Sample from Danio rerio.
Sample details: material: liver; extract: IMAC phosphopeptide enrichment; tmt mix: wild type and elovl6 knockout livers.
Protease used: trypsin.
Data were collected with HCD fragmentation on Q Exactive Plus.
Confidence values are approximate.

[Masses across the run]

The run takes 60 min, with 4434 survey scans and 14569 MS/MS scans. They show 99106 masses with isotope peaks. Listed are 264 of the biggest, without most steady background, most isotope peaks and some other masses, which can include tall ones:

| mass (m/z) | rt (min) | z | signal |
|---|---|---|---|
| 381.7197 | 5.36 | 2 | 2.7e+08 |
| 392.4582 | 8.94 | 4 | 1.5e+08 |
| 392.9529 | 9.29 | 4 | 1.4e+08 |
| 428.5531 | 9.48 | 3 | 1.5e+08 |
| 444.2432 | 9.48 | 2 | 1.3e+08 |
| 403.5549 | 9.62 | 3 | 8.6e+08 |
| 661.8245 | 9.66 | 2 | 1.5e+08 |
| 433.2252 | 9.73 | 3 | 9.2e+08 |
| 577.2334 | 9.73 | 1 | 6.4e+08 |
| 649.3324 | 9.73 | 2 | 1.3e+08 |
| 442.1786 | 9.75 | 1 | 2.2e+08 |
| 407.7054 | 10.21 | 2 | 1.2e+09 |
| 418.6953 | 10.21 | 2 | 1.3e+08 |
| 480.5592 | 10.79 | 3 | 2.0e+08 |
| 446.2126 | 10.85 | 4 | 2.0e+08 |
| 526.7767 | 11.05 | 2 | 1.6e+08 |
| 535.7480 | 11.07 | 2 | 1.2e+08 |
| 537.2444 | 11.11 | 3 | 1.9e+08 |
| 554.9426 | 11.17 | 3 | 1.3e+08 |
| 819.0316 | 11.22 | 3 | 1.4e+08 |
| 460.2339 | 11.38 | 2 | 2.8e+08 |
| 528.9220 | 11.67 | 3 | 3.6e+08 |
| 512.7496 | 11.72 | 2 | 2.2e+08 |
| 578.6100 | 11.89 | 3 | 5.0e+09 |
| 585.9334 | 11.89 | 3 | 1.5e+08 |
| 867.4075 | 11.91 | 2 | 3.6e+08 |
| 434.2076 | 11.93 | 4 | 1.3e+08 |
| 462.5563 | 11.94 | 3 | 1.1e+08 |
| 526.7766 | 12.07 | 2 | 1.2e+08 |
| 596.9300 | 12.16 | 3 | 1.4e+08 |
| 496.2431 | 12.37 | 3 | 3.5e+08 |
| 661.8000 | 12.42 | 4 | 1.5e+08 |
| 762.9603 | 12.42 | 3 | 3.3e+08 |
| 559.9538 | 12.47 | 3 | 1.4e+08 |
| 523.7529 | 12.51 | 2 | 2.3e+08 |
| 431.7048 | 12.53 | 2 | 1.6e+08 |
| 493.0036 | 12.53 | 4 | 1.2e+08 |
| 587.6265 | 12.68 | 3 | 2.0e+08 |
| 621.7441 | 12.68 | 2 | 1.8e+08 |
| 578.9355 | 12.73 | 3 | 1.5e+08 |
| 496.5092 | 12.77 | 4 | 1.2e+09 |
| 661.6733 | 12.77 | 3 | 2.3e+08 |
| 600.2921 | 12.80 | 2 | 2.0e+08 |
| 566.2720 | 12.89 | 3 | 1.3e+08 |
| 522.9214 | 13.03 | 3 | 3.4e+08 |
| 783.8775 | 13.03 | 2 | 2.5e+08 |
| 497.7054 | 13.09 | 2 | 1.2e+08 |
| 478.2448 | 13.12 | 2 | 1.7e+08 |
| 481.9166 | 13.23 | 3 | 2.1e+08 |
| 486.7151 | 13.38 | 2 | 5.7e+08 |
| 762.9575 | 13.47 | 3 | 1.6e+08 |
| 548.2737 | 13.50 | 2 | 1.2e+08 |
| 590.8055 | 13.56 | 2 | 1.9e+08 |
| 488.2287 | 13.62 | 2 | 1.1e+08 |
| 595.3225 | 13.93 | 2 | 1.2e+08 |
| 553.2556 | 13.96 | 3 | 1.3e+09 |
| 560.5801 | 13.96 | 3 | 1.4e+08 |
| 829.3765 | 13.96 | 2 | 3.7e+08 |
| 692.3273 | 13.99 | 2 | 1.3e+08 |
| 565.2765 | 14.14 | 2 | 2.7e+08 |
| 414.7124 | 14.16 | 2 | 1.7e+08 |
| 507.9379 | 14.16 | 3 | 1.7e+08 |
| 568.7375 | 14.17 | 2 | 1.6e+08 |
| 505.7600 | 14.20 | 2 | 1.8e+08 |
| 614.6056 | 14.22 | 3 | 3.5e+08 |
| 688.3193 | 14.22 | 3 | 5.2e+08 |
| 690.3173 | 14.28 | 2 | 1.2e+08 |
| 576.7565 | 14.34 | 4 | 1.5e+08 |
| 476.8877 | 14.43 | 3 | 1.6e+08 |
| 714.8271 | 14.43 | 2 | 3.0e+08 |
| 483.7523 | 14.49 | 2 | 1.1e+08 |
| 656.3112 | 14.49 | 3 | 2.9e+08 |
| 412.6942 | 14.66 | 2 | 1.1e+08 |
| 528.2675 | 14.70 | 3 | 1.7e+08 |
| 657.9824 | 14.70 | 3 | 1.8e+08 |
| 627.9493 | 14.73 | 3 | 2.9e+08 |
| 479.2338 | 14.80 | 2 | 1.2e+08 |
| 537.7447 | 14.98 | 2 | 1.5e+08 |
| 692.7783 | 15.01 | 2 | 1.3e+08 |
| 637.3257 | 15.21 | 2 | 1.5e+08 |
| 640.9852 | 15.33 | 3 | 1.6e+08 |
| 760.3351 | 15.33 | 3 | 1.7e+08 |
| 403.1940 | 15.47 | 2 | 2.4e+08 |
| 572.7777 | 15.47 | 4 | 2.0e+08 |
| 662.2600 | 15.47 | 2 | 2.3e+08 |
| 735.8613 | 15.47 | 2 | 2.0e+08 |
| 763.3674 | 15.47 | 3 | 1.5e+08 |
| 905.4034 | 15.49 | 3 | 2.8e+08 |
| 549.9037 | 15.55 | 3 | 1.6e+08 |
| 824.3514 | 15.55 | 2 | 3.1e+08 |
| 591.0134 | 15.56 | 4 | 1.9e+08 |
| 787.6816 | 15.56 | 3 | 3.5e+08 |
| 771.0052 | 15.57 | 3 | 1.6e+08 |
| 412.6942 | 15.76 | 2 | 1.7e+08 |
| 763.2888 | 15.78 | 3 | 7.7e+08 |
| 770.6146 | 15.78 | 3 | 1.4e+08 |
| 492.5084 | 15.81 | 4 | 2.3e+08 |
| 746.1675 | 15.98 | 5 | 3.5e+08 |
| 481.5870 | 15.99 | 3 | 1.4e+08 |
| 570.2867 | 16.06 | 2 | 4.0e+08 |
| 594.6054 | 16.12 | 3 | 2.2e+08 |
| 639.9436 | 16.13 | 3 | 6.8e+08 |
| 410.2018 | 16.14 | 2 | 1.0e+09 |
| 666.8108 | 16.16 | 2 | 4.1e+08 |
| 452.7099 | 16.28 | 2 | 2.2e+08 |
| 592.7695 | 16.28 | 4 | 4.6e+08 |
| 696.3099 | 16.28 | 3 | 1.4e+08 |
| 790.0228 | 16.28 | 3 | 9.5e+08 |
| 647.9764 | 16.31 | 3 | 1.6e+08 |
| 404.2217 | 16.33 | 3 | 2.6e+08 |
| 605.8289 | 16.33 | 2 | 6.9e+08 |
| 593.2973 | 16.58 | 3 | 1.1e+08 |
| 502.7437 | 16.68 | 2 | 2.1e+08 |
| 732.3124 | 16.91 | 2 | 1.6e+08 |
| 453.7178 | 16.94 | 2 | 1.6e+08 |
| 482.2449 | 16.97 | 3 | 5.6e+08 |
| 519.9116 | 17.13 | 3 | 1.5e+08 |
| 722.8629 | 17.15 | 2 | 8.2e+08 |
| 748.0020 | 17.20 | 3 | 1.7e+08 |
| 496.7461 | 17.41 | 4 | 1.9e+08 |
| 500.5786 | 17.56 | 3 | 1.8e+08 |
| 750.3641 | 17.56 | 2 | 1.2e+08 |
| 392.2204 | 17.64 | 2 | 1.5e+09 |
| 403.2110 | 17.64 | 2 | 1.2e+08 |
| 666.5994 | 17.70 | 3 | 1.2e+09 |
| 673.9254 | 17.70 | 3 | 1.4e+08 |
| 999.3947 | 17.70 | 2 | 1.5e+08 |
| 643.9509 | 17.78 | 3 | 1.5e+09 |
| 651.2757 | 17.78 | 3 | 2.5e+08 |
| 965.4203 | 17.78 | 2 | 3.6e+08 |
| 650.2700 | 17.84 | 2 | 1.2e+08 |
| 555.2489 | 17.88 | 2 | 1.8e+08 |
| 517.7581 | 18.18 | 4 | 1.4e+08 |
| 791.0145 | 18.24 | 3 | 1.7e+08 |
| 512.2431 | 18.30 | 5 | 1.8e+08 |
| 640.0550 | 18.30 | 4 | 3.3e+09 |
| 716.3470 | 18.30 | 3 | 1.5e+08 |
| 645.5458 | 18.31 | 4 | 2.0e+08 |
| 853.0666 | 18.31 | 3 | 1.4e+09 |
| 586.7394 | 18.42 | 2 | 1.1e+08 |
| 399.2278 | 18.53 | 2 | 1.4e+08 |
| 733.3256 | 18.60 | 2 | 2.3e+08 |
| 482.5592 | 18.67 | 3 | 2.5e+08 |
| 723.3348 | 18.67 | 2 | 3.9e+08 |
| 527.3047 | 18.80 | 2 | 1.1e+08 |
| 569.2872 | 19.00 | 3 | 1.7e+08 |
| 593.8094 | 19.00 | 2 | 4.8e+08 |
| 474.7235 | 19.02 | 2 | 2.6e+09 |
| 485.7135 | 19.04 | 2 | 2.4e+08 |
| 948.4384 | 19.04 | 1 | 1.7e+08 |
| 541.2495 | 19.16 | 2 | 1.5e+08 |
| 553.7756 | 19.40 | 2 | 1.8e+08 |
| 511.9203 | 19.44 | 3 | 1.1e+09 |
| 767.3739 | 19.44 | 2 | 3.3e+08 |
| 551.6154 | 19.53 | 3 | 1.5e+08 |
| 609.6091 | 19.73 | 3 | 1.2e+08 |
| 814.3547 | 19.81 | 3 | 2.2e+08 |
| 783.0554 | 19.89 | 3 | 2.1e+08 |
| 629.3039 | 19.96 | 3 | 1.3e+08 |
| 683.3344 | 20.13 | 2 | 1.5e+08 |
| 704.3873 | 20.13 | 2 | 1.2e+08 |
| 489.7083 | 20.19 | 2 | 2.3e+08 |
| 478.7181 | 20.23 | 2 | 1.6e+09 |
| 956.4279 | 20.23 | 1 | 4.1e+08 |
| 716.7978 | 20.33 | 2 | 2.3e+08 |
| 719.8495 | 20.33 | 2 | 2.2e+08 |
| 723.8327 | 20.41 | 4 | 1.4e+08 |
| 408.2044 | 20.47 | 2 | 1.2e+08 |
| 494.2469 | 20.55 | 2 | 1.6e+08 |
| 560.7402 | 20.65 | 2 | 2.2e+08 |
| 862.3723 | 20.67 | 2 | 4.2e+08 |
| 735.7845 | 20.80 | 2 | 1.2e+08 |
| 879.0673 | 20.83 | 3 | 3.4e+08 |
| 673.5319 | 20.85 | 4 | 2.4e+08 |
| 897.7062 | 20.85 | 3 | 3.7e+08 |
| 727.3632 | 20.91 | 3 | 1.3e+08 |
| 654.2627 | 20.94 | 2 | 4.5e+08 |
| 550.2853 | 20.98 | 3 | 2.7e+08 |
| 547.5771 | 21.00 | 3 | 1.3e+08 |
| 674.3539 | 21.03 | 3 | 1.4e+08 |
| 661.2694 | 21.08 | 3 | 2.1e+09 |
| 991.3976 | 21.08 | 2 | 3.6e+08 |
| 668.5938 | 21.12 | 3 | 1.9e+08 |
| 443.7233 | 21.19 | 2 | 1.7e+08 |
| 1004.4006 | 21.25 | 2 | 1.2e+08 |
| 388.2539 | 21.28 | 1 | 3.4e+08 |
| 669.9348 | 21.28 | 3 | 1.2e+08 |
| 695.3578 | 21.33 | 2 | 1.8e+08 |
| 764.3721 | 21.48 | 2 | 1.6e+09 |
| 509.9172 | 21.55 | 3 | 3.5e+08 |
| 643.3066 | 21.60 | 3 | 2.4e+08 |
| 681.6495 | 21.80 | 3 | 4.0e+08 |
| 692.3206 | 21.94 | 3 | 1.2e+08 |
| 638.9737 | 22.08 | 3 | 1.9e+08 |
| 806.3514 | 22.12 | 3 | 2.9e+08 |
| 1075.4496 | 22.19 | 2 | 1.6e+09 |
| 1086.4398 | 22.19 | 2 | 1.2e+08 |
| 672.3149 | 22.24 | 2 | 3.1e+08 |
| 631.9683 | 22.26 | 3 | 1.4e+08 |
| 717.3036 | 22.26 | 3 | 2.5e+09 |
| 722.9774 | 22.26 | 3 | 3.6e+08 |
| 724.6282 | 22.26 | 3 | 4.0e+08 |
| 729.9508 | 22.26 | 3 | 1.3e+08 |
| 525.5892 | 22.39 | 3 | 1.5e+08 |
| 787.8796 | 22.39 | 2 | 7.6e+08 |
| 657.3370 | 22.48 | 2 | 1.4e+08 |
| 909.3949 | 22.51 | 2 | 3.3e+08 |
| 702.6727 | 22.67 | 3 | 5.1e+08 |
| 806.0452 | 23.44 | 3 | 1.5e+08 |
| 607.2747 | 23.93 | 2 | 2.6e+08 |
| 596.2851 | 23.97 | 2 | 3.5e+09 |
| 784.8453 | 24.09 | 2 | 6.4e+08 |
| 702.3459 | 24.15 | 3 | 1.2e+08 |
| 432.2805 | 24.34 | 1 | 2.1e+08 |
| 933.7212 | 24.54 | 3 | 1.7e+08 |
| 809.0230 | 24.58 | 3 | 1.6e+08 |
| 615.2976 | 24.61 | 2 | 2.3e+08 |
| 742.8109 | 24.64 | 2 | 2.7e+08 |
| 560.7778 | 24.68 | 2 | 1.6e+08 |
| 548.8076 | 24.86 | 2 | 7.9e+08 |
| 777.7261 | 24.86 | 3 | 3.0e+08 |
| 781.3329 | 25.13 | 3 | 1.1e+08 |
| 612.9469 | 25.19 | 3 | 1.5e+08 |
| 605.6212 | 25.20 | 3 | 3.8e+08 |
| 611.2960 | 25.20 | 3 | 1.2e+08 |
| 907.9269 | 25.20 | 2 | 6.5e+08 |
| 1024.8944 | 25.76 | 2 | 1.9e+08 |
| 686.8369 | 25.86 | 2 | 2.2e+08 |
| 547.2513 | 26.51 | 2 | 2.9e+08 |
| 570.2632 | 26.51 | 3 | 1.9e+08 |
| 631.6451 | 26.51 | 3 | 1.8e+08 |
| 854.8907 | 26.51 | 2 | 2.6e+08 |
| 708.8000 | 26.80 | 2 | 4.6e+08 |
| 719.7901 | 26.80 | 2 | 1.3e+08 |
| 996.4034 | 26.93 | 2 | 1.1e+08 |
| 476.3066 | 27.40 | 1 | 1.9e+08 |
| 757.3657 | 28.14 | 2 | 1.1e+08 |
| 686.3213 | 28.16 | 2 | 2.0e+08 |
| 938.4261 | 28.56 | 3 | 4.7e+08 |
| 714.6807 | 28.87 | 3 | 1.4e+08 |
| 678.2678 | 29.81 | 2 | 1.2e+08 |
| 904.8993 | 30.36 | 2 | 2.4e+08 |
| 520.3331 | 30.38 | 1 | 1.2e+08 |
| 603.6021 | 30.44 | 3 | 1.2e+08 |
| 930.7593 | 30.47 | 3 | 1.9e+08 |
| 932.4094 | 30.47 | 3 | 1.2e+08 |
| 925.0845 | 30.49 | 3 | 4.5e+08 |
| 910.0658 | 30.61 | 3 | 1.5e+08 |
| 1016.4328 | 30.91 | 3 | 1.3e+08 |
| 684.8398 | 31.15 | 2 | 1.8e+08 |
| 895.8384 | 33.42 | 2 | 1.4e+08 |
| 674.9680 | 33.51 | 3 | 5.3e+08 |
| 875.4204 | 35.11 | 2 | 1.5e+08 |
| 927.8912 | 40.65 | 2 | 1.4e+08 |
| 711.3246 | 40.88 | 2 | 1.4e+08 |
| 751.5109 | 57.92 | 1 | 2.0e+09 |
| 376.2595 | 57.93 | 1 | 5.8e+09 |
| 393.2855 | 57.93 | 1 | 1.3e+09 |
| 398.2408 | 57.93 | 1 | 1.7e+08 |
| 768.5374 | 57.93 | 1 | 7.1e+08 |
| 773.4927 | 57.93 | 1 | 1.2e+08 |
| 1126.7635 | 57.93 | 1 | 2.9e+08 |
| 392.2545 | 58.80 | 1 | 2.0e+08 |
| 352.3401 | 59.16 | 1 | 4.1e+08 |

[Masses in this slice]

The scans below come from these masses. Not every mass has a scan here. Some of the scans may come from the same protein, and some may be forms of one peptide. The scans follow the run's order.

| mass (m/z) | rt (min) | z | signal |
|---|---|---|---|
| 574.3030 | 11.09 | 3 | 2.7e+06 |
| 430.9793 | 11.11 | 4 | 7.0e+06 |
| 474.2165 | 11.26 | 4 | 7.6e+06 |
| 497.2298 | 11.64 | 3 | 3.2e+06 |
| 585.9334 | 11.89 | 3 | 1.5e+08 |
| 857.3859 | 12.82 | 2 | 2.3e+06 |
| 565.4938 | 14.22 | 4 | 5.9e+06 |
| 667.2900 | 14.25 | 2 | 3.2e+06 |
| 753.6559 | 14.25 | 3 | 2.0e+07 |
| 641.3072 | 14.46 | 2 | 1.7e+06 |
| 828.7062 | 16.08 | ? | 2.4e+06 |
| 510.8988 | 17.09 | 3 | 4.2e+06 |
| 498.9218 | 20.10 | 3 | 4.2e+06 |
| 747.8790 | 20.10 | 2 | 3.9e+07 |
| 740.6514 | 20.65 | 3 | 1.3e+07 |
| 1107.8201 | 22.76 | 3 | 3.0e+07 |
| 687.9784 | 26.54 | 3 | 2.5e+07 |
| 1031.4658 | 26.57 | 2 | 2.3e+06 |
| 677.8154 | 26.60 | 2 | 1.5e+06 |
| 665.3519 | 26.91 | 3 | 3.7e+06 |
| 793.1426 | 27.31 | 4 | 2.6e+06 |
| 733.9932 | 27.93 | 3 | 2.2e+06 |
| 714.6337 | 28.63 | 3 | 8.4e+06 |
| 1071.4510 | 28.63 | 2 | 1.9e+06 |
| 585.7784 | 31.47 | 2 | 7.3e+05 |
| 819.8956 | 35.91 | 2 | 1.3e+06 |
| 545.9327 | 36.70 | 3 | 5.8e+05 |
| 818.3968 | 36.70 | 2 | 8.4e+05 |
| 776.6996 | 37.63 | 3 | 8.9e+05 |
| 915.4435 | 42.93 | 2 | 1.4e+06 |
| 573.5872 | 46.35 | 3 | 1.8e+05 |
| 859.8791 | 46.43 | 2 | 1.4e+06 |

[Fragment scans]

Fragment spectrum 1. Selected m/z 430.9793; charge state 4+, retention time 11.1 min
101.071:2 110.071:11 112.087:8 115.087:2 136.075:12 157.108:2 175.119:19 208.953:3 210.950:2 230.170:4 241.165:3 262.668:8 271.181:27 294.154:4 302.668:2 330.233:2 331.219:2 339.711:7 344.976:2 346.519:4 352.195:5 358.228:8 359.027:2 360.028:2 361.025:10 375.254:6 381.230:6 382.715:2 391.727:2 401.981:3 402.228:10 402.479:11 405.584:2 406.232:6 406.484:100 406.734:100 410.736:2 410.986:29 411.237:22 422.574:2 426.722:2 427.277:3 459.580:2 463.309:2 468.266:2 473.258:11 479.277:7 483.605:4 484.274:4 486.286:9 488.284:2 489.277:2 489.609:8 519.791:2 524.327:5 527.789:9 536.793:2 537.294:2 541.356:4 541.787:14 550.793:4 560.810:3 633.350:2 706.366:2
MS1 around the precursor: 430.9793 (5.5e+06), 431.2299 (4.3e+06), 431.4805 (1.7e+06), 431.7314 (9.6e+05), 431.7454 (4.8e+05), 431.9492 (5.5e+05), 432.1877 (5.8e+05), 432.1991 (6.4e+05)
Peak labels: y1 +R (175.119) | y2 +R (331.219) | y4 +PL (541.356) | y4²⁺ (271.181) | y5²⁺ +H (339.711) | b1 +[TMT6plex]-Q (358.228) | b2 +Q (486.286) | b4 +YG (706.366) | y1-H2O (157.108) | y3-NH3 (427.277) | y4-NH3 (524.327) | y4-NH3²⁺ (262.668) | y6-H3PO4²⁺ (381.230) | y10-H3PO4²⁺ (633.350) | b6-H3PO4²⁺ (473.258) | b7-H3PO4²⁺ (541.787) | a1 (330.233) | precursor-H3PO4⁴⁺ (406.484) | precursor-NH3⁴⁺ (426.722) | imm(Q) (101.071) | imm(H) (110.071) | imm(R-NH3) (112.087) | imm(Y) (136.075) | cleaved tag (230.170) | precursor-H3PO4⁴⁺ 13C (406.734)
First choice: [TMT6plex]-QQYGRT[Phospho]HPLRR
Match probability: 99%

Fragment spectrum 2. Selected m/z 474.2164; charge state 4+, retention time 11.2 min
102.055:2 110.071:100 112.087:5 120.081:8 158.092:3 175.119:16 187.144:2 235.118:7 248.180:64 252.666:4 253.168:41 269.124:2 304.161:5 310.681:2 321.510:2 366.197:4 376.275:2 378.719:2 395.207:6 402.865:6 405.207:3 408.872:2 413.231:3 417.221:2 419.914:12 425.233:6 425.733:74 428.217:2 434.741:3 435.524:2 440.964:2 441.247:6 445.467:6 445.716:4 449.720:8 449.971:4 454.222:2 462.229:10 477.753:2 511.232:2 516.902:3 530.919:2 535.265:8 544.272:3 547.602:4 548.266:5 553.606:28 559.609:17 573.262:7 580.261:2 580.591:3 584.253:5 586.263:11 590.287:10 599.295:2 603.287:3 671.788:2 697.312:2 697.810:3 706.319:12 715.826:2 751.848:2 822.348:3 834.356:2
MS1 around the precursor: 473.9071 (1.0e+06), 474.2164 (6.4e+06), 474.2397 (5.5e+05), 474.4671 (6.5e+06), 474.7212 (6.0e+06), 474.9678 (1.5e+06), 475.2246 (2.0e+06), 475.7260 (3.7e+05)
Peak labels: y1 +R (175.119) | y2 +E (304.161) | y3 +T (405.207) | y4 +G (462.229) | y5 +Q (590.287) | y7 +ED (834.356) | b8³⁺ (435.524) | y1-NH3 (158.092) | y5-NH3 (573.262) | b7-H2O²⁺ (586.263) | precursor-H3PO4⁴⁺ (449.720) | imm(E) (102.055) | imm(H) (110.071) | imm(R-NH3) (112.087) | precursor-H3PO4⁴⁺ 13C (449.971)
First choice: [TMT6plex]-HPSWRS[Phospho]EDQGTER
Match probability: 60%
Other candidates: [TMT6plex]-HPS[Phospho]WRSEDQGTER [40%]

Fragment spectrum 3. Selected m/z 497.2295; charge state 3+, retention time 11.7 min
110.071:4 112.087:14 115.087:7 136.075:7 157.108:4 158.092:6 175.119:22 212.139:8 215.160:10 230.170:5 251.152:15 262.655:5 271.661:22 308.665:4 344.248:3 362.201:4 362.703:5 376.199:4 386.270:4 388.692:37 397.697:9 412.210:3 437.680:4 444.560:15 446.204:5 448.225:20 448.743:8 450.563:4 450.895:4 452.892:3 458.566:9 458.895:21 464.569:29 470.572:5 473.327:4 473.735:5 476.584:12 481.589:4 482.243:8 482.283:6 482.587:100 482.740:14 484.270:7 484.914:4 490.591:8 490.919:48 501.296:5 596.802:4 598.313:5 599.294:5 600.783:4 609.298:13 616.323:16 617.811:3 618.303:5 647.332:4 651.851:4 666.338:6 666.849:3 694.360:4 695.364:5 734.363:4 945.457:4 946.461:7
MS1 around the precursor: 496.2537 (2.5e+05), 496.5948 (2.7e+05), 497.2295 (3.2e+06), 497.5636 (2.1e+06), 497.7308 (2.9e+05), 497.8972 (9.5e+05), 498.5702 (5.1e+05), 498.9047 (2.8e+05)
Peak labels: y1 +R (175.119) | y7²⁺ (437.680) | b1 +[TMT6plex]-R (386.270) | b2 +D (501.296) | b2²⁺ (251.152) | b3 +D (616.323) | b3²⁺ (308.665) | y1-H2O (157.108) | y1-NH3 (158.092) | y7-H3PO4²⁺ (388.692) | y8-H3PO4²⁺ (446.204) | b2-NH3 (484.270) | b3-H2O (598.313) | b3-NH3 (599.294) | b9-H3PO4²⁺ (609.298) | precursor-H3PO4³⁺ (464.569) | imm(R-NH3) (112.087) | cleaved tag (230.170)
First choice: [TMT6plex]-RDDFRGS[Phospho]GDR
Match probability: 99%

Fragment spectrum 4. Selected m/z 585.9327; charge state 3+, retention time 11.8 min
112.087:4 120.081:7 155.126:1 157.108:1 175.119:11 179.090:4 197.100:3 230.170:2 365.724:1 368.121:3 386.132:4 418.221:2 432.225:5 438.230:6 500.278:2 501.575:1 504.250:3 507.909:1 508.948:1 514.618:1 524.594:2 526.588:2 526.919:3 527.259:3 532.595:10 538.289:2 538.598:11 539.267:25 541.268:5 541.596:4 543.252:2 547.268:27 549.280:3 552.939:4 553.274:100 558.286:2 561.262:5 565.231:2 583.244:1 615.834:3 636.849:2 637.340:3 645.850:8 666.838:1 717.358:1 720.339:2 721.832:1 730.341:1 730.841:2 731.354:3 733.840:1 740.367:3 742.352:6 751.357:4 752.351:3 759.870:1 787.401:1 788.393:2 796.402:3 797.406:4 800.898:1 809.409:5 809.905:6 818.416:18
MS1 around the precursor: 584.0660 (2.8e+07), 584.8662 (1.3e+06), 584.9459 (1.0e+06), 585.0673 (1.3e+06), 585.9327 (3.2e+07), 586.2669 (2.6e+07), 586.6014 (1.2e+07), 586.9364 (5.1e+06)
Peak labels: no assignments
First choice: no reliable match

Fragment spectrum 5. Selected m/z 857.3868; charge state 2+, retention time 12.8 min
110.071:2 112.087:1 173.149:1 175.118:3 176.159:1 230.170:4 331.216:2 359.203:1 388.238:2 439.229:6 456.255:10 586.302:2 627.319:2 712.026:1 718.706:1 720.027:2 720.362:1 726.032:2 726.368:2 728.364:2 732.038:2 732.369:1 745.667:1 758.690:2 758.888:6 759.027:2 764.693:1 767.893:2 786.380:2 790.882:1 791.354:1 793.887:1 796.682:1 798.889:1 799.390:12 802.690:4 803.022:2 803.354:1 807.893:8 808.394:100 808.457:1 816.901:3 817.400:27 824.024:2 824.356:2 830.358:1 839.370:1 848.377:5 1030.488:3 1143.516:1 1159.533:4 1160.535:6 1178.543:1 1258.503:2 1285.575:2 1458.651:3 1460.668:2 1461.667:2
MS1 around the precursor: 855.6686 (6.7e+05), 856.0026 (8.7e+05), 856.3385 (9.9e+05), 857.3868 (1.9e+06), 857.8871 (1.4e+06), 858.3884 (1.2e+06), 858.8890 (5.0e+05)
Peak labels: y1 +R (175.118) | y3 +PS (359.203) | y4 +P (456.255) | y6 +GN (627.319) | y7 +T (728.364) | y10 +SSQ (1030.488) | y11 +E (1159.533) | b1 +[TMT6plex]-T (331.216) | b2 +G (388.238) | b10 (1258.503) | y4-NH3 (439.229) | y13-H3PO4 (1285.575) | b4-H3PO4 (586.302) | b10-H3PO4 (1160.535) | precursor-H3PO4²⁺ (808.394) | precursor-H2O²⁺ (848.377) | imm(R-NH3) (112.087) | cleaved tag (230.170)
First choice: [TMT6plex]-TGS[Phospho]ESSQTGNPPSR
Match probability: 98%

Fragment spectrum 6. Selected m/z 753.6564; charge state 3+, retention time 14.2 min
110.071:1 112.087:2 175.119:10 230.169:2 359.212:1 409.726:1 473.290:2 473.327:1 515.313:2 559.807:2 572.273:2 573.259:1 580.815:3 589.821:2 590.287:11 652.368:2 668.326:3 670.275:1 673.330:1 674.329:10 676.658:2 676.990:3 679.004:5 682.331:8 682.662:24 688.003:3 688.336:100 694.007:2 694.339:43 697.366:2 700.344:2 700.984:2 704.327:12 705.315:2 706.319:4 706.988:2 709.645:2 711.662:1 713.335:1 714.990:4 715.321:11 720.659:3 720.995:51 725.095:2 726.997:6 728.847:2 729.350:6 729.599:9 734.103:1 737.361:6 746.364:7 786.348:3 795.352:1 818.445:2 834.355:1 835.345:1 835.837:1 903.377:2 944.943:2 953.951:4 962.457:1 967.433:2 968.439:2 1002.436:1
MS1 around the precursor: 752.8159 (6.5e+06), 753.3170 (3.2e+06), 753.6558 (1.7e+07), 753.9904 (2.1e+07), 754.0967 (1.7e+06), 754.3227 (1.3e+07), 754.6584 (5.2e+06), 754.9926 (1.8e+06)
Peak labels: y1 +R (175.119) | y5 (590.287) | y6 +D (705.315) | y7 +E (834.355) | b1 +[TMT6plex]-E (359.212) | b2 +R (515.313) | b3 +H (652.368) | b10²⁺ (835.345) | y5-H2O (572.273) | y5-NH3 (573.259) | y8-H3PO4 (903.377) | b5-H3PO4 (818.445) | b5-H3PO4²⁺ (409.726) | b7-H3PO4²⁺ (580.815) | b10-H3PO4²⁺ (786.348) | precursor-H3PO4³⁺ (720.995) | imm(H) (110.071) | imm(R-NH3) (112.087) | cleaved tag (230.169)
First choice: [TMT6plex]-ERHPS[Phospho]WRS[Phospho]EDQGTER
Match probability: 99%

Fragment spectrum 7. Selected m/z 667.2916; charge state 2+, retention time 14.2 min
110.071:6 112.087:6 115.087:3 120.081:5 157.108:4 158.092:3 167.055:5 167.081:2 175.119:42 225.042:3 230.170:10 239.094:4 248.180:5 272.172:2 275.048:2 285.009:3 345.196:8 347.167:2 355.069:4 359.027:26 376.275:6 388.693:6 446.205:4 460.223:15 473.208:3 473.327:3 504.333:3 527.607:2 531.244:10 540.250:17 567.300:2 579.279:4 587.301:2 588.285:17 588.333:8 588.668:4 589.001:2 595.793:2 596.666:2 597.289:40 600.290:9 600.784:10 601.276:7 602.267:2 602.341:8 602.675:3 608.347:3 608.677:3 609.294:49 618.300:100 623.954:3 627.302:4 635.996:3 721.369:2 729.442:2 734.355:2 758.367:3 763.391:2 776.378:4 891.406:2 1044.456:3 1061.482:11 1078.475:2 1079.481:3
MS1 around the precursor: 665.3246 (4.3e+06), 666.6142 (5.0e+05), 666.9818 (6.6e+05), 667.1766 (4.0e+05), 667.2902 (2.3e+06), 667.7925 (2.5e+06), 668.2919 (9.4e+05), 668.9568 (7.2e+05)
Relative to scan 3, the neutral mass is about 156.10 Da lighter. Recurring here: scan 3's y1. Moved by the same mass: scan 3's b2 to 345.196 (b1 here), b3 to 460.223 (b2 here).
Peak labels: y1 +R (175.119) | y3 +GD (347.167) | b1 +[TMT6plex]-D (345.196) | b2 +D (460.223) | b4 +FR (763.391) | y1-H2O (157.108) | y1-NH3 (158.092) | y5-H3PO4 (473.208) | y7-H3PO4 (776.378) | y7-H3PO4²⁺ (388.693) | y8-H3PO4 (891.406) | y8-H3PO4²⁺ (446.205) | b8-H3PO4 (1061.482) | b8-H3PO4²⁺ (531.244) | precursor-H3PO4²⁺ (618.300) | imm(R-NH3) (112.087) | imm(F) (120.081) | cleaved tag (230.170)
First choice: [TMT6plex]-DDFRGS[Phospho]GDR
Match probability: 75%

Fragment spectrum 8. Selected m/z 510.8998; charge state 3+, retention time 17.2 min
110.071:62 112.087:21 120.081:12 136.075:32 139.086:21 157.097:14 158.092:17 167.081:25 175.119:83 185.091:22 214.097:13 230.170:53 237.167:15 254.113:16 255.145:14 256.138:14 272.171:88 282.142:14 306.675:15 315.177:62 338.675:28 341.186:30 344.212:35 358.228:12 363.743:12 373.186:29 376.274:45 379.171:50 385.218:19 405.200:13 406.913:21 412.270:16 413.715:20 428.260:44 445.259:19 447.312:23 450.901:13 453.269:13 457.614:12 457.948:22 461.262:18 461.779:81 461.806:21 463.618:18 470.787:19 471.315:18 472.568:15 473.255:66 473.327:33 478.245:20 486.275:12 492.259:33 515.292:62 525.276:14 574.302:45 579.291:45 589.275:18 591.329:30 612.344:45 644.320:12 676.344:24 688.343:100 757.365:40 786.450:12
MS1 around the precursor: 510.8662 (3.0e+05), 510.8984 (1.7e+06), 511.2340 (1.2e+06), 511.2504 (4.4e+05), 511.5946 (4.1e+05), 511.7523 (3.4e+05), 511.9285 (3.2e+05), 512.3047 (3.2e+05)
Peak labels: y1 +R (175.119) | y3 +GM[Oxidation] (379.171) | y4 +L (492.259) | y5 +S (579.291) | y6 +P (676.344) | y6²⁺ (338.675) | b1 +[TMT6plex]-N (344.212) | b2 +E (473.255) | b3 +T (574.302) | b4 +N (688.343) | y1-NH3 (158.092) | y3-CH4SO (315.177) | y4-CH4SO (428.260) | y5-CH4SO (515.292) | y6-CH4SO (612.344) | y6-CH4SO²⁺ (306.675) | y7-H3PO4²⁺ (373.186) | b5-H3PO4 (757.365) | a2 (445.259) | imm(R-NH3) (112.087) | cleaved tag (230.170)
First choice: [TMT6plex]-NETNS[Phospho]PSLGM[Oxidation]R
Match probability: 99%

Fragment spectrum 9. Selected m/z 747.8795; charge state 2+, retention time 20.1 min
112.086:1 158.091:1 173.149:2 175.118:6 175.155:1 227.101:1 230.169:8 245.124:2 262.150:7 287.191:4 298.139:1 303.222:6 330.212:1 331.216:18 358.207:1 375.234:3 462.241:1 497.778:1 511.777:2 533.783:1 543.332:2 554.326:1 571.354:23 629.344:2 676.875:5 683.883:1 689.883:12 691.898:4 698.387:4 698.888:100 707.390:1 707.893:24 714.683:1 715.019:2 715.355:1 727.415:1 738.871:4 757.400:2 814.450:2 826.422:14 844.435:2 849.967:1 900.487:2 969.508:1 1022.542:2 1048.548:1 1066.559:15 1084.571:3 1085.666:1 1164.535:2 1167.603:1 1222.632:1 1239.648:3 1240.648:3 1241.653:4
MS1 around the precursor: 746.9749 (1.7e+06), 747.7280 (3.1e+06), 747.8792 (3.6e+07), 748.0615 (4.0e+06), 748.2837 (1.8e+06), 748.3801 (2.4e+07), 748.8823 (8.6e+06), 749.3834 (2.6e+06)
Peak labels: y1 +R (175.118) | y2 +S (262.150) | y3 +I (375.234) | y5 +PV (571.354) | y10 (1164.535) | b1 +[TMT6plex]-T (331.216) | b4 +PSN (629.344) | b5 +Q (757.400) | y1-NH3 (158.091) | y2-NH3 (245.124) | y3-NH3 (358.207) | y5-NH3 (554.326) | y9-H3PO4 (969.508) | y10-H3PO4 (1066.559) | y10-H3PO4²⁺ (533.783) | b6-H3PO4 (826.422) | b8-H3PO4 (1022.542) | a1 (303.222) | precursor-H3PO4²⁺ (698.888) | precursor-H2O²⁺ (738.871) | imm(R-NH3) (112.086) | cleaved tag (230.169)
First choice: [TMT6plex]-TPSNQS[Phospho]PVISR
Match probability: 99%

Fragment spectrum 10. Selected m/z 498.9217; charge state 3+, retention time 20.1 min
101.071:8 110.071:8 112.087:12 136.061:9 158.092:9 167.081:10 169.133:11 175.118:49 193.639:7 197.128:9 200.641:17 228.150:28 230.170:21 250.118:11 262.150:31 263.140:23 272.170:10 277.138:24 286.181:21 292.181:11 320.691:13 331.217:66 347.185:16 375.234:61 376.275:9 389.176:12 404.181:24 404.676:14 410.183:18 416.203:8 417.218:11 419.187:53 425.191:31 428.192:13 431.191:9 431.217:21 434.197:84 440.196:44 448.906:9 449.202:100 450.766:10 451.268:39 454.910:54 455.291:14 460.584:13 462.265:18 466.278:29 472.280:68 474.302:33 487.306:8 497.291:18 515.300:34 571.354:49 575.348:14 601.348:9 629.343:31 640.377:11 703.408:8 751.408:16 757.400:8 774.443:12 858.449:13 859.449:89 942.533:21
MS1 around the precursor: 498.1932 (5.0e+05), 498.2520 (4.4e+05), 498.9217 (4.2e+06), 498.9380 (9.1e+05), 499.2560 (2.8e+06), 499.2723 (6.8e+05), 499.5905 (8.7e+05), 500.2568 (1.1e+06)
Same neutral mass as scan 9, in a different charge state and at about the same time. Recurring here: scan 9's b1, b4, b5, y1, y2, y3 and y5.
Peak labels: y1 +R (175.118) | y2 +S (262.150) | y3 +I (375.234) | y4 +V (474.302) | y5 +P (571.354) | y5²⁺ (286.181) | b1 +[TMT6plex]-T (331.217) | b3 +PS (515.300) | b4 +N (629.343) | b5 +Q (757.400) | y1-NH3 (158.092) | y6-H3PO4 (640.377) | y6-H3PO4²⁺ (320.691) | y7-NH3²⁺ (425.191) | b3-H2O (497.291) | a3 (487.306) | a4 (601.348) | imm(Q) (101.071) | imm(R-NH3) (112.087) | cleaved tag (230.170)
First choice: [TMT6plex]-TPSNQS[Phospho]PVISR
Match probability: 99%

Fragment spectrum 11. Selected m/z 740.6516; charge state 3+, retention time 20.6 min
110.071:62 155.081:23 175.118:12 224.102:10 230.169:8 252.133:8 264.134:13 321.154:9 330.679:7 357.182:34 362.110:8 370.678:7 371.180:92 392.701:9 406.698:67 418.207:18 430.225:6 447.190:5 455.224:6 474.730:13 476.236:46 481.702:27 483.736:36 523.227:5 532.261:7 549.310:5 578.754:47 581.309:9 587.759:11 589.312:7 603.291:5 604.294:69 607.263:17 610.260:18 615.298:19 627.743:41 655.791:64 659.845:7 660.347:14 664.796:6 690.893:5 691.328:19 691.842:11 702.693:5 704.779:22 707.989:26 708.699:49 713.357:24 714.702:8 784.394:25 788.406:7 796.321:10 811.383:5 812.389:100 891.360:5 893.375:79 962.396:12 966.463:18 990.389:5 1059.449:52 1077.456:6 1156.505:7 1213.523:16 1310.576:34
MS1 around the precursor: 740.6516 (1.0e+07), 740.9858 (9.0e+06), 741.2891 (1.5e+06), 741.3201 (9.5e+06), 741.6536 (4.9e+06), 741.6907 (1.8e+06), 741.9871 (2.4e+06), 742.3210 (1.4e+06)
Peak labels: y1 +R (175.118) | y4 +SC[Carbamidomethyl]T (523.227) | y5 +S (610.260) | y7 +GE (796.321) | y8 +P (893.375) | y8²⁺ (447.190) | y11²⁺ +PPS[Phospho] (627.743) | y13²⁺ +PG (704.779) | b2 +[TMT6plex]-MD (476.236) | b3 +Q (604.294) | b4²⁺ +H (371.180) | b5 +A (812.389) | b5²⁺ (406.698) | b6²⁺ +P (455.224) | b7 +G (966.463) | b7²⁺ (483.736) | b8²⁺ +P (532.261) | y9-H3PO4 (962.396) | y9-H3PO4²⁺ (481.702) | y10-H3PO4 (1059.449) | y11-H3PO4 (1156.505) | y11-H3PO4²⁺ (578.754) | y12-H3PO4 (1213.523) | y12-H3PO4²⁺ (607.263) | y13-H3PO4 (1310.576) | y13-H3PO4²⁺ (655.791) | b7-H2O²⁺ (474.730) | b10-H3PO4²⁺ (615.298) | a5 (784.394) | precursor-H3PO4³⁺ (707.989) | int(PG) (155.081) | int(PGP) (252.133) | int(PPS[Phospho]) (362.110) | imm(H) (110.071) | cleaved tag (230.169)
First choice: [TMT6plex]-MDQHAPGPPS[Phospho]PGESSC[Carbamidomethyl]TR
Match probability: 99%

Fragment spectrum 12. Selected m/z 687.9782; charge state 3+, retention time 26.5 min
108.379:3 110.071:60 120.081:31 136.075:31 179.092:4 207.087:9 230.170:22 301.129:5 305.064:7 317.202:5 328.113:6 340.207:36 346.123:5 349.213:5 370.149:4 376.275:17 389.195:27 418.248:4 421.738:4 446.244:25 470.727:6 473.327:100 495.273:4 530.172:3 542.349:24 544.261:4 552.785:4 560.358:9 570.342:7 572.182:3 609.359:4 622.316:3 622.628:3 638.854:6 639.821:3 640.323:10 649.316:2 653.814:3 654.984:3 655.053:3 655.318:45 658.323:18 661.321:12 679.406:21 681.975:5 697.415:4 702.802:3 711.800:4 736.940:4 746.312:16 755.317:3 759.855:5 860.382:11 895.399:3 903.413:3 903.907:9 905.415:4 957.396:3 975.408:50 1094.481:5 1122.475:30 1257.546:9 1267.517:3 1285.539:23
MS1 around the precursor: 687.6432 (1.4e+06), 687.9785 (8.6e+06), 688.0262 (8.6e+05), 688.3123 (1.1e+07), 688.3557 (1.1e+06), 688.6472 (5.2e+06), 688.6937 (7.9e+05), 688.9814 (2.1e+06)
Peak labels: y1 +K[TMT6plex] (376.275) | y2 +P (473.327) | y3 +S[Phospho] (640.323) | y4²⁺ +H (389.195) | y5²⁺ +Y (470.727) | y6²⁺ +F (544.261) | y9²⁺ +SDD (702.802) | b1 +[TMT6plex]-S (317.202) | b2 +E (446.244) | b4 +PD (658.323) | b6 +SD (860.382) | b7 +D (975.408) | b8 +F (1122.475) | b9 +Y (1285.539) | b10²⁺ +H (711.800) | y3-H3PO4 (542.349) | y3-H2O (622.316) | y4-H3PO4 (679.406) | y4-H3PO4²⁺ (340.207) | y5-H3PO4²⁺ (421.738) | y6-H3PO4²⁺ (495.273) | y7-H3PO4²⁺ (552.785) | y9-H3PO4²⁺ (653.814) | y11-H3PO4²⁺ (759.855) | b7-H2O (957.396) | b9-H2O (1267.517) | b11-H3PO4²⁺ (746.312) | a2 (418.248) | a8 (1094.481) | a9 (1257.546) | precursor-H3PO4³⁺ (655.318) | precursor-H2O³⁺ (681.975) | int(YH) (301.129) | int(HS[Phospho]) (305.064) | int(PDSDD) (530.172) | imm(H) (110.071) | imm(F) (120.081) | imm(Y) (136.075) | cleaved tag (230.170)
First choice: [TMT6plex]-SEPDSDDFYHS[Phospho]PK[TMT6plex]
Match probability: 99%

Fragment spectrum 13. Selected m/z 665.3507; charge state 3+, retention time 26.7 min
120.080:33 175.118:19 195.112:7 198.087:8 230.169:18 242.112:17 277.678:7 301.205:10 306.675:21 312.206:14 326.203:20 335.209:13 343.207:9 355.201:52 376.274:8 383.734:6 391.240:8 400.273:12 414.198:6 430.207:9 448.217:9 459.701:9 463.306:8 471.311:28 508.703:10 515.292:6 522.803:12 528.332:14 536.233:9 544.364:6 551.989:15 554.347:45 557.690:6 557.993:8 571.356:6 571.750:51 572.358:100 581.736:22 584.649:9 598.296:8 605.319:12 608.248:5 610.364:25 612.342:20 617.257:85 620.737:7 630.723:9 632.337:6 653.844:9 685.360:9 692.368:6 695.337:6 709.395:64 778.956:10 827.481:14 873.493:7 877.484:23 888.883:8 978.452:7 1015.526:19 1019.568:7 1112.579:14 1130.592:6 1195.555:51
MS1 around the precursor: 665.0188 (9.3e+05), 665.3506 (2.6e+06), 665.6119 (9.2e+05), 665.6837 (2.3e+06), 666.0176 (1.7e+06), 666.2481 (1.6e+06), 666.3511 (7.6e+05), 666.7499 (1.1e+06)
Peak labels: y1 +R (175.118) | y3 +PA (343.207) | y5 +TA (515.292) | y6 +P (612.342) | y6²⁺ (306.675) | y7 +P (709.395) | y7²⁺ (355.201) | y9 +PA (877.484) | b1 +[TMT6plex]-A (301.205) | b2 +V (400.273) | b3 +A (471.311) | b4 +T (572.358) | y7-NH3 (692.368) | y12-H3PO4 (1130.592) | b4-H2O (554.347) | b9-H3PO4 (1019.568) | a4 (544.364) | cleaved tag (230.169)
First choice: [TMT6plex]-AVATPPPSS[Phospho]PAPPTAPAR
Match probability: 85%
Other candidates: [TMT6plex]-AVATPPPS[Phospho]SPAPPTAPAR [15%]

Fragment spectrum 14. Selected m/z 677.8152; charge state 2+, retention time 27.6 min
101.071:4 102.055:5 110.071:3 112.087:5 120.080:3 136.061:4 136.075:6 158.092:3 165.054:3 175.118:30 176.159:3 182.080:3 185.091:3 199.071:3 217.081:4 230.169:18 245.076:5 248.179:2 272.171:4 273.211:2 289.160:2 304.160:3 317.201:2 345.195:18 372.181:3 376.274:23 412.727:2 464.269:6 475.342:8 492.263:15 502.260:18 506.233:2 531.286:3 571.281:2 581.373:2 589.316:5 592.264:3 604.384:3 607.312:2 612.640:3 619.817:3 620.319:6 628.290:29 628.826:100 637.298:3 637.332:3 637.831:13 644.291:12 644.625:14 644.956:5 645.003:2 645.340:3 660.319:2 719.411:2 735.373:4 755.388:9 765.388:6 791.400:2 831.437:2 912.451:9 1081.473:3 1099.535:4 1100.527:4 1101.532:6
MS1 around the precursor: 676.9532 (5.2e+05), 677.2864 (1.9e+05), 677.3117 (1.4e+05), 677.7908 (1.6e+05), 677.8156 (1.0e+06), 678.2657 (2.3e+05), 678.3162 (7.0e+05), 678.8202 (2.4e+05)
Peak labels: y1 +R (175.118) | y2 +E (304.160) | y4 +PT (502.260) | b1 +[TMT6plex]-D (345.195) | b2 +F (492.263) | b3 +P (589.316) | y1-NH3 (158.092) | y5-H3PO4 (571.281) | y7-H3PO4 (765.388) | y8-H3PO4 (912.451) | b5-H3PO4 (755.388) | a1 (317.201) | a2 (464.269) | precursor-H3PO4²⁺ (628.826) | imm(E) (102.055) | imm(R-NH3) (112.087) | imm(F) (120.080) | cleaved tag (230.169)
First choice: [TMT6plex]-DFPPS[Phospho]PTER
Match probability: 95%

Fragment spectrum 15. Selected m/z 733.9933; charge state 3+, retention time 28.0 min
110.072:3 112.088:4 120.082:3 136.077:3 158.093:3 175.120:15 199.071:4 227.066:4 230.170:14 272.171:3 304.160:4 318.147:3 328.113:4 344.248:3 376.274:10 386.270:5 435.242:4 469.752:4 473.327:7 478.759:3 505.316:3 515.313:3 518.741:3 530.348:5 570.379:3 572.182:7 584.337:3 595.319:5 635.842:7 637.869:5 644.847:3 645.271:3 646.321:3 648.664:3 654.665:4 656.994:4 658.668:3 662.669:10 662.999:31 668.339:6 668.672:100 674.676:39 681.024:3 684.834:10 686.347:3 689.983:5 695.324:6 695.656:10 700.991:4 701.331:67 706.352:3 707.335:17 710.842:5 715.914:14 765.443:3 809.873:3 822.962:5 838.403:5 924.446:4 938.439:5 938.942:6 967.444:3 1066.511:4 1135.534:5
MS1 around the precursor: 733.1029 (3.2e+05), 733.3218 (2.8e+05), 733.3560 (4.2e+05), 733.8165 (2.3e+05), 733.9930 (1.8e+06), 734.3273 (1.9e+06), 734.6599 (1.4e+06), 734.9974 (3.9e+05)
Peak labels: y1 +R (175.120) | y5 (595.319) | y7 +NE (838.403) | y9 +VE (1066.511) | b1 +[TMT6plex]-R (386.270) | b2 +E (515.313) | b5 +S[Phospho]ER (967.444) | y1-NH3 (158.093) | y6-H2O (706.352) | y6-NH3 (707.335) | y11-H3PO4²⁺ (646.321) | y12-H3PO4²⁺ (710.842) | b3-H3PO4 (584.337) | b5-H3PO4²⁺ (435.242) | b6-H3PO4²⁺ (518.741) | b7-H3PO4 (1135.534) | precursor-H3PO4³⁺ (701.331) | imm(R-NH3) (112.088) | imm(F) (120.082) | cleaved tag (230.170)
First choice: [TMT6plex]-RES[Phospho]ERS[Phospho]VENEVFSSR
Match probability: 99%

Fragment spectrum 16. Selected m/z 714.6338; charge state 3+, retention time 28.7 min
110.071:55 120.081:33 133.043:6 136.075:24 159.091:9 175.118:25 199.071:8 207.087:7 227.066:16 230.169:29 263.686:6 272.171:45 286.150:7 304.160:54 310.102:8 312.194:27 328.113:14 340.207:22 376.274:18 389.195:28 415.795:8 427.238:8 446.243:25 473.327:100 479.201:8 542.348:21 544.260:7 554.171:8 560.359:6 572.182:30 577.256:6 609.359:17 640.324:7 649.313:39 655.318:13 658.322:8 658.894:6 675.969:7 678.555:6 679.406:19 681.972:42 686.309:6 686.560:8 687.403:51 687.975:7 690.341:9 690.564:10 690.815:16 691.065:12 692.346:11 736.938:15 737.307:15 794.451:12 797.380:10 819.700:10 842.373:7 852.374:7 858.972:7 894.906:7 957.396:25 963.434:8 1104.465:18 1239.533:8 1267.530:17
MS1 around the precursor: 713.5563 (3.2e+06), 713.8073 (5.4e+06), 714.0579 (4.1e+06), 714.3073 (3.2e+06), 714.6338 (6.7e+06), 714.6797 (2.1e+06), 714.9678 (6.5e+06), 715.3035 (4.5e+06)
Against scan 12, this peptide measures about 79.97 Da heavier. Shared peaks include scan 12's b2, b4, y1, y2, y3, y4²⁺ and y6²⁺.
Peak labels: y1 +K[TMT6plex] (376.274) | y2 +P (473.327) | y3 +S[Phospho] (640.324) | y4²⁺ +H (389.195) | y6²⁺ +FY (544.260) | b2 +[TMT6plex]-SE (446.243) | b4 +PD (658.322) | y3-H3PO4 (542.348) | y4-H3PO4 (679.406) | y4-H3PO4²⁺ (340.207) | b6-H3PO4 (842.373) | b7-H3PO4 (957.396) | b8-H3PO4 (1104.465) | b9-H3PO4 (1267.530) | precursor-H3PO4³⁺ (681.972) | imm(H) (110.071) | imm(F) (120.081) | imm(Y) (136.075) | cleaved tag (230.169)
First choice: [TMT6plex]-SEPDS[Phospho]DDFYHS[Phospho]PK[TMT6plex]
Match probability: 99%

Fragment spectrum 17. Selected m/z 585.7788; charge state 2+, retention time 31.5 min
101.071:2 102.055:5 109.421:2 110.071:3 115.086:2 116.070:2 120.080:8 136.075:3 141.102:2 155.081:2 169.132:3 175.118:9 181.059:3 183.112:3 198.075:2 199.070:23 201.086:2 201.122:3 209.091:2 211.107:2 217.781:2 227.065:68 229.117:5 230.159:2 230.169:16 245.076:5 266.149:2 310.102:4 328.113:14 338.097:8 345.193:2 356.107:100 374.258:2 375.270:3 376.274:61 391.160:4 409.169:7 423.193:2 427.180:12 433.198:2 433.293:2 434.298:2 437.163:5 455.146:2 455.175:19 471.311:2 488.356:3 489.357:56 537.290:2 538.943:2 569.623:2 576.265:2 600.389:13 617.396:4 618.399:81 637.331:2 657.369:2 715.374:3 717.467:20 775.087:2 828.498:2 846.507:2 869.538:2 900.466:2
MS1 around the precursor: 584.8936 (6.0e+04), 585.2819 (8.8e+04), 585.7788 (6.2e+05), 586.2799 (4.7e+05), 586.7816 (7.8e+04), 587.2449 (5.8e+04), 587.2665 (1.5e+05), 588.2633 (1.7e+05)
Peak labels: y1 +K[TMT6plex] (376.274) | y2 +L (489.357) | y3 +E (618.399) | y4 +V (717.467) | y5 +E (846.507) | y3-H2O (600.389) | y5-H2O (828.498) | b2-H3PO4 (227.065) | b3-H3PO4 (356.107) | b4-H3PO4 (455.175) | int(EV-CO) (201.122) | int(EV-H2O) (211.107) | int(EV) (229.117) | int(DE) (245.076) | imm(E) (102.055) | cleaved tag (230.169)
First choice: [Acetyl]-S[Phospho]DEVELK[TMT6plex]
Match probability: 99%

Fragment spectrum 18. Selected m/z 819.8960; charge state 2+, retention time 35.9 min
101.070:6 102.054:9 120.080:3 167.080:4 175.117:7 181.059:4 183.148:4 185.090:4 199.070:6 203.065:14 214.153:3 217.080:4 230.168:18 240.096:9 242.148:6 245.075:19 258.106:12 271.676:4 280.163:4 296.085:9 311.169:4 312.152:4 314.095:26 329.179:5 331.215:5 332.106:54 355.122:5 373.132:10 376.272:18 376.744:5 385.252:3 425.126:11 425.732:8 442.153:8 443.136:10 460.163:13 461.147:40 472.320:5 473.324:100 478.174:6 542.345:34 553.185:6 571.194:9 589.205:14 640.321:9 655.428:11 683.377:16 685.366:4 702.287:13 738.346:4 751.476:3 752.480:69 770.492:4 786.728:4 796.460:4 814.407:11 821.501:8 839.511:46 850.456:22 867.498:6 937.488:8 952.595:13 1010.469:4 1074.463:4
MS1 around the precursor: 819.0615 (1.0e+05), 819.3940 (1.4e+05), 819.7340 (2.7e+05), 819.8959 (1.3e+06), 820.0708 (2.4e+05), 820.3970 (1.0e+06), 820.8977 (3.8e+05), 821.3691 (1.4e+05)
Peak labels: y1 +K[TMT6plex] (376.272) | y2 +P (473.324) | y3 +S[Phospho] (640.321) | y5 +PL (850.456) | y6 +S (937.488) | b2 +[Acetyl]-SS (217.080) | b3 +D (332.106) | b4 +E (461.147) | b5 +Q (589.205) | b6 +L (702.287) | y3-H3PO4 (542.345) | y4-H3PO4 (655.428) | y5-H3PO4 (752.480) | y6-H3PO4 (839.511) | y7-H3PO4 (952.595) | b2-H2O (199.070) | b3-H2O (314.095) | b4-H2O (443.136) | b5-H2O (571.194) | a1 (102.054) | int(SP-H2O) (167.080) | int(SP) (185.090) | int(SD) (203.065) | int(QL-CO) (214.153) | int(EQ-H2O) (240.096) | int(QL) (242.148) | int(DE) (245.075) | int(EQ) (258.106) | int(QLS-H2O) (311.169) | int(QLS) (329.179) | int(DEQ-H2O) (355.122) | int(DEQ) (373.132) | int(SDEQ) (460.163) | imm(Q) (101.070) | cleaved tag (230.168)
First choice: [Acetyl]-SSDEQLSPLS[Phospho]PK[TMT6plex]
Match probability: 99%

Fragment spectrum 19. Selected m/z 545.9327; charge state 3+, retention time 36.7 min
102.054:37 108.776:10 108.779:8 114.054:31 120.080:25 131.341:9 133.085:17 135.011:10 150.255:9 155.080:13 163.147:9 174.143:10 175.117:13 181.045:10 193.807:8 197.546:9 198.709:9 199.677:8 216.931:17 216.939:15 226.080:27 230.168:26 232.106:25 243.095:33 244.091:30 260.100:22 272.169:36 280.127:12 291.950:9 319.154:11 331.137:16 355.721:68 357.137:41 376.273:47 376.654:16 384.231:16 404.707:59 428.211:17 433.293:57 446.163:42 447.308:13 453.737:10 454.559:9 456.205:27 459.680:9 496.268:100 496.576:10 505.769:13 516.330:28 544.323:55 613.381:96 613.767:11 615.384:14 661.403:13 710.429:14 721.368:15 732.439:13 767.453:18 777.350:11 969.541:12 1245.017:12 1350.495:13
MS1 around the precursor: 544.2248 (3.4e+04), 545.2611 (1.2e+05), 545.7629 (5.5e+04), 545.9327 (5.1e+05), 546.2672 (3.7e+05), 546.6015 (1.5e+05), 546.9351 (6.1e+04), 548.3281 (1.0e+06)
Peak labels: y1 +K[TMT6plex] (376.273) | y2 +A (447.308) | y5²⁺ +PPS[Phospho] (404.707) | b1 +[Acetyl]-A (114.054) | b2 +E (243.095) | b3 +N (357.137) | b4 +V (456.205) | y3-H3PO4 (516.330) | y4-H3PO4 (613.381) | y5-H3PO4 (710.429) | y5-H3PO4²⁺ (355.721) | y6-H3PO4 (767.453) | y6-H3PO4²⁺ (384.231) | a4 (428.211) | imm(E) (102.054) | cleaved tag (230.168)
First choice: [Acetyl]-AENVLDSGPPS[Phospho]AK[TMT6plex]
Match probability: 99%

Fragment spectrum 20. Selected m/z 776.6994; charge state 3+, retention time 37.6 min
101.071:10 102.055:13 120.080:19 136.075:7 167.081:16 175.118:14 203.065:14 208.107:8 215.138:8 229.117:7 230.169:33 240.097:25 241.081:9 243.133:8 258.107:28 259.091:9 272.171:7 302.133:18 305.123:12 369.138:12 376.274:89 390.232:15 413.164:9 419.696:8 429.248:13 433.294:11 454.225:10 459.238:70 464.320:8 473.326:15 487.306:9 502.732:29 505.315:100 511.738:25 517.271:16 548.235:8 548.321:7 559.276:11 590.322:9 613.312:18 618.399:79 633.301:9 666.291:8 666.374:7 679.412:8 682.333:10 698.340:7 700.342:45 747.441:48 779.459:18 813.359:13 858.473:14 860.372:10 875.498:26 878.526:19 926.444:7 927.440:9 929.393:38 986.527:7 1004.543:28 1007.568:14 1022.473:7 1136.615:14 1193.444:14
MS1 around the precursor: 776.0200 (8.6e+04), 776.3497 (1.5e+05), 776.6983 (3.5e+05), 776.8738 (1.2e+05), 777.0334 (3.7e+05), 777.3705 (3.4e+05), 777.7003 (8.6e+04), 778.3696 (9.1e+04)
Peak labels: y1 +K[TMT6plex] (376.274) | y2 +E (505.315) | y3 +L (618.399) | y4 +E (747.441) | y5 +Q (875.498) | y6 +E (1004.543) | b2 +[TMT6plex]-ND (459.238) | b4 +PG (613.312) | b5 +S (700.342) | b6 +C[Carbamidomethyl] (860.372) | y2-H2O (487.306) | y5-NH3 (858.473) | y5-H2O²⁺ (429.248) | y6-H2O (986.527) | b5-H2O (682.333) | b7-H3PO4 (929.393) | b9-H2O (1193.444) | int(LE-CO) (215.138) | int(EQ-H2O) (240.097) | int(LE) (243.133) | int(EQ) (258.107) | imm(Q) (101.071) | imm(E) (102.055) | cleaved tag (230.169)
First choice: [TMT6plex]-NDPGSC[Carbamidomethyl]S[Phospho]PSLEQELEK[TMT6plex]
Match probability: 98%

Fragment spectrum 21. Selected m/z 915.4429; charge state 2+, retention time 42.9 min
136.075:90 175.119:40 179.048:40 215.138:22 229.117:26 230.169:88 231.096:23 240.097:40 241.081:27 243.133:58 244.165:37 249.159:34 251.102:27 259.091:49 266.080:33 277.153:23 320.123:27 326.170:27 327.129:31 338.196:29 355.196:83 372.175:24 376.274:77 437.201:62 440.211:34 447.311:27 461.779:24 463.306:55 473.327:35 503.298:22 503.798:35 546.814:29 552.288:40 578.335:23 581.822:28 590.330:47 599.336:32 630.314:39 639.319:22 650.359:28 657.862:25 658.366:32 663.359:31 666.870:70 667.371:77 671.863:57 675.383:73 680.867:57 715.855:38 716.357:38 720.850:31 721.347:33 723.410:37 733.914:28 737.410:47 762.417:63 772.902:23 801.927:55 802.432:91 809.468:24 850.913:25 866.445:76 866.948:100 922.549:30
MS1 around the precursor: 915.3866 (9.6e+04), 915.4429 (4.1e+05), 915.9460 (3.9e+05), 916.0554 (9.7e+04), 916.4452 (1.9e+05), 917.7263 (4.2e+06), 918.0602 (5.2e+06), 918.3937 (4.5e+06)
Peak labels: no assignments
First choice: unidentified

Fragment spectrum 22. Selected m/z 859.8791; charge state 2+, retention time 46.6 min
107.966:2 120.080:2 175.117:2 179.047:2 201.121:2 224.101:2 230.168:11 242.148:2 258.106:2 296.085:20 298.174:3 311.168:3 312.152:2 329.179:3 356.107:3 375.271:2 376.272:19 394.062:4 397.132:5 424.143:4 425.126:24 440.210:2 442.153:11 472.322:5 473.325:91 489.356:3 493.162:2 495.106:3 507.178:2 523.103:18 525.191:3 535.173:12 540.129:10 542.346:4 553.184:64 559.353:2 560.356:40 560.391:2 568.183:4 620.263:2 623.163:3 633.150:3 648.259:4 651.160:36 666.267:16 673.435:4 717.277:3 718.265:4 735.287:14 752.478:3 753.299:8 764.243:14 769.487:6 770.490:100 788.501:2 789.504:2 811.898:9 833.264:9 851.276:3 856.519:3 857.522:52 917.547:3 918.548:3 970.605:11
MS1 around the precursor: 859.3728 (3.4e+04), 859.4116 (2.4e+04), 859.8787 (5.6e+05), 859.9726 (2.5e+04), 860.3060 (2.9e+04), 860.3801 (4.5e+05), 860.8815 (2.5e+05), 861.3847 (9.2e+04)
Peak labels: y1 +K[TMT6plex] (376.272) | y2 +P (473.325) | y3 +S (560.356) | y4 +L (673.435) | y5 +P (770.490) | y6 +S (857.522) | y7 +L (970.605) | y3-H2O (542.346) | y5-H2O (752.478) | b3-H3PO4 (394.062) | b4-H3PO4 (523.103) | b5-H3PO4 (651.160) | b6-H3PO4 (764.243) | b7-H3PO4 (851.276) | int(LS) (201.121) | int(QL) (242.148) | int(EQ) (258.106) | int(LSP) (298.174) | int(QLS-H2O) (311.168) | int(QLS) (329.179) | int(S[Phospho]DEQ) (540.129) | cleaved tag (230.168)
First choice: [Acetyl]-S[Phospho]S[Phospho]DEQLSPLSPK[TMT6plex]
Match probability: 99%

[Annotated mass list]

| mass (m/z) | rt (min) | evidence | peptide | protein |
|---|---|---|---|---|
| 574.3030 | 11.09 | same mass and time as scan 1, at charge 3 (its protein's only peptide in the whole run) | [TMT6plex]-QQYGRT[Phospho]HPLRR | ssh2b (rests on one peptide) |
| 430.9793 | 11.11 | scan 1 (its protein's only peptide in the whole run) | [TMT6plex]-QQYGRT[Phospho]HPLRR | ssh2b (rests on one peptide) |
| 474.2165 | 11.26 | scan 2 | [TMT6plex]-HPSWRS[Phospho]EDQGTER (site uncertain) | eif4ba |
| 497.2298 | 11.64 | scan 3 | [TMT6plex]-RDDFRGS[Phospho]GDR | eif4ba |
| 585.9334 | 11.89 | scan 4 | unknown | - |
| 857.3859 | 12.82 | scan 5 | [TMT6plex]-TGS[Phospho]ESSQTGNPPSR | eif4ba |
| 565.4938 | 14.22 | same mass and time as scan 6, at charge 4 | [TMT6plex]-ERHPS[Phospho]WRS[Phospho]EDQGTER | eif4ba |
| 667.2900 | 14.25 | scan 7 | [TMT6plex]-DDFRGS[Phospho]GDR (uncertain) | eif4ba, if the peptide is right |
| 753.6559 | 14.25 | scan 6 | [TMT6plex]-ERHPS[Phospho]WRS[Phospho]EDQGTER | eif4ba |
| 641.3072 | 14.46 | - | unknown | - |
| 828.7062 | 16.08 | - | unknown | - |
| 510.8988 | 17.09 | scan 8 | [TMT6plex]-NETNS[Phospho]PSLGM[Oxidation]R | ddhd2 |
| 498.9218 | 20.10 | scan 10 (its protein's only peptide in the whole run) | [TMT6plex]-TPSNQS[Phospho]PVISR | agfg1b (rests on one peptide) |
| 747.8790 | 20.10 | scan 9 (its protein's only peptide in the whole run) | [TMT6plex]-TPSNQS[Phospho]PVISR | agfg1b (rests on one peptide) |
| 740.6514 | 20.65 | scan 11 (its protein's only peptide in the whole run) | [TMT6plex]-MDQHAPGPPS[Phospho]PGESSC[Carbamidomethyl]TR | bicra (rests on one peptide) |
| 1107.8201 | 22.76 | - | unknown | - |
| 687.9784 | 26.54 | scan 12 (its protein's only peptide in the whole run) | [TMT6plex]-SEPDSDDFYHS[Phospho]PK[TMT6plex] | top1a (rests on one peptide) |
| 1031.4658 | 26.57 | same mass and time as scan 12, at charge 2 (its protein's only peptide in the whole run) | [TMT6plex]-SEPDSDDFYHS[Phospho]PK[TMT6plex] | top1a (rests on one peptide) |
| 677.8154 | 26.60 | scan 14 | [TMT6plex]-DFPPS[Phospho]PTER | ddhd2 |
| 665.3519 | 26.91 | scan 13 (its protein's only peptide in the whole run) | [TMT6plex]-AVATPPPSS[Phospho]PAPPTAPAR (site uncertain) | aak1b (rests on one peptide) |
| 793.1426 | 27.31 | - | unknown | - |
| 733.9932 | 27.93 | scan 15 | [TMT6plex]-RES[Phospho]ERS[Phospho]VENEVFSSR | eif4ba |
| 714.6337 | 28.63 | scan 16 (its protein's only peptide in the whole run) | [TMT6plex]-SEPDS[Phospho]DDFYHS[Phospho]PK[TMT6plex] | top1a (rests on one peptide) |
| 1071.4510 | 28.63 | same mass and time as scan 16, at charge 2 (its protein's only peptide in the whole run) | [TMT6plex]-SEPDS[Phospho]DDFYHS[Phospho]PK[TMT6plex] | top1a (rests on one peptide) |
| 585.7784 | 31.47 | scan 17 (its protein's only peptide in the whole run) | [Acetyl]-S[Phospho]DEVELK[TMT6plex] | c15h3orf52 (rests on one peptide) |
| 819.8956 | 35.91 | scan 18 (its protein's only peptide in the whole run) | [Acetyl]-SSDEQLSPLS[Phospho]PK[TMT6plex] | osbpl3a (rests on one peptide) |
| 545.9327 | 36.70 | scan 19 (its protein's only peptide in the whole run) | [Acetyl]-AENVLDSGPPS[Phospho]AK[TMT6plex] | ep300a (rests on one peptide) |
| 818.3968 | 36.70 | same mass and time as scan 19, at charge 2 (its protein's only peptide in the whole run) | [Acetyl]-AENVLDSGPPS[Phospho]AK[TMT6plex] | ep300a (rests on one peptide) |
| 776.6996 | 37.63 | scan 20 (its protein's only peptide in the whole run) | [TMT6plex]-NDPGSC[Carbamidomethyl]S[Phospho]PSLEQELEK[TMT6plex] | zc3h12aa (rests on one peptide) |
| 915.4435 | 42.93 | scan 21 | unknown | - |
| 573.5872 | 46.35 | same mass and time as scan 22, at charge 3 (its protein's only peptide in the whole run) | [Acetyl]-S[Phospho]S[Phospho]DEQLSPLSPK[TMT6plex] | osbpl3a (rests on one peptide) |
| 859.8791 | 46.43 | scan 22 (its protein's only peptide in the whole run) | [Acetyl]-S[Phospho]S[Phospho]DEQLSPLSPK[TMT6plex] | osbpl3a (rests on one peptide) |

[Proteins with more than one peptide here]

- Scans 2, 3, 5, 6 and 15: 5 peptides of Eukaryotic translation initiation factor 4B (eif4ba, A0A0R4IMF6). These scans cover residues 292-301, 399-413, 416-429 and 434-448 of its 616 residues. Scan 7 may belong here too.
- Scans 8 and 14: 2 peptides of Triacylglycerol hydrolase DDHD2 (ddhd2, A0AC58GLX6). These scans cover residues 150-158 and 430-440 of its 670 residues.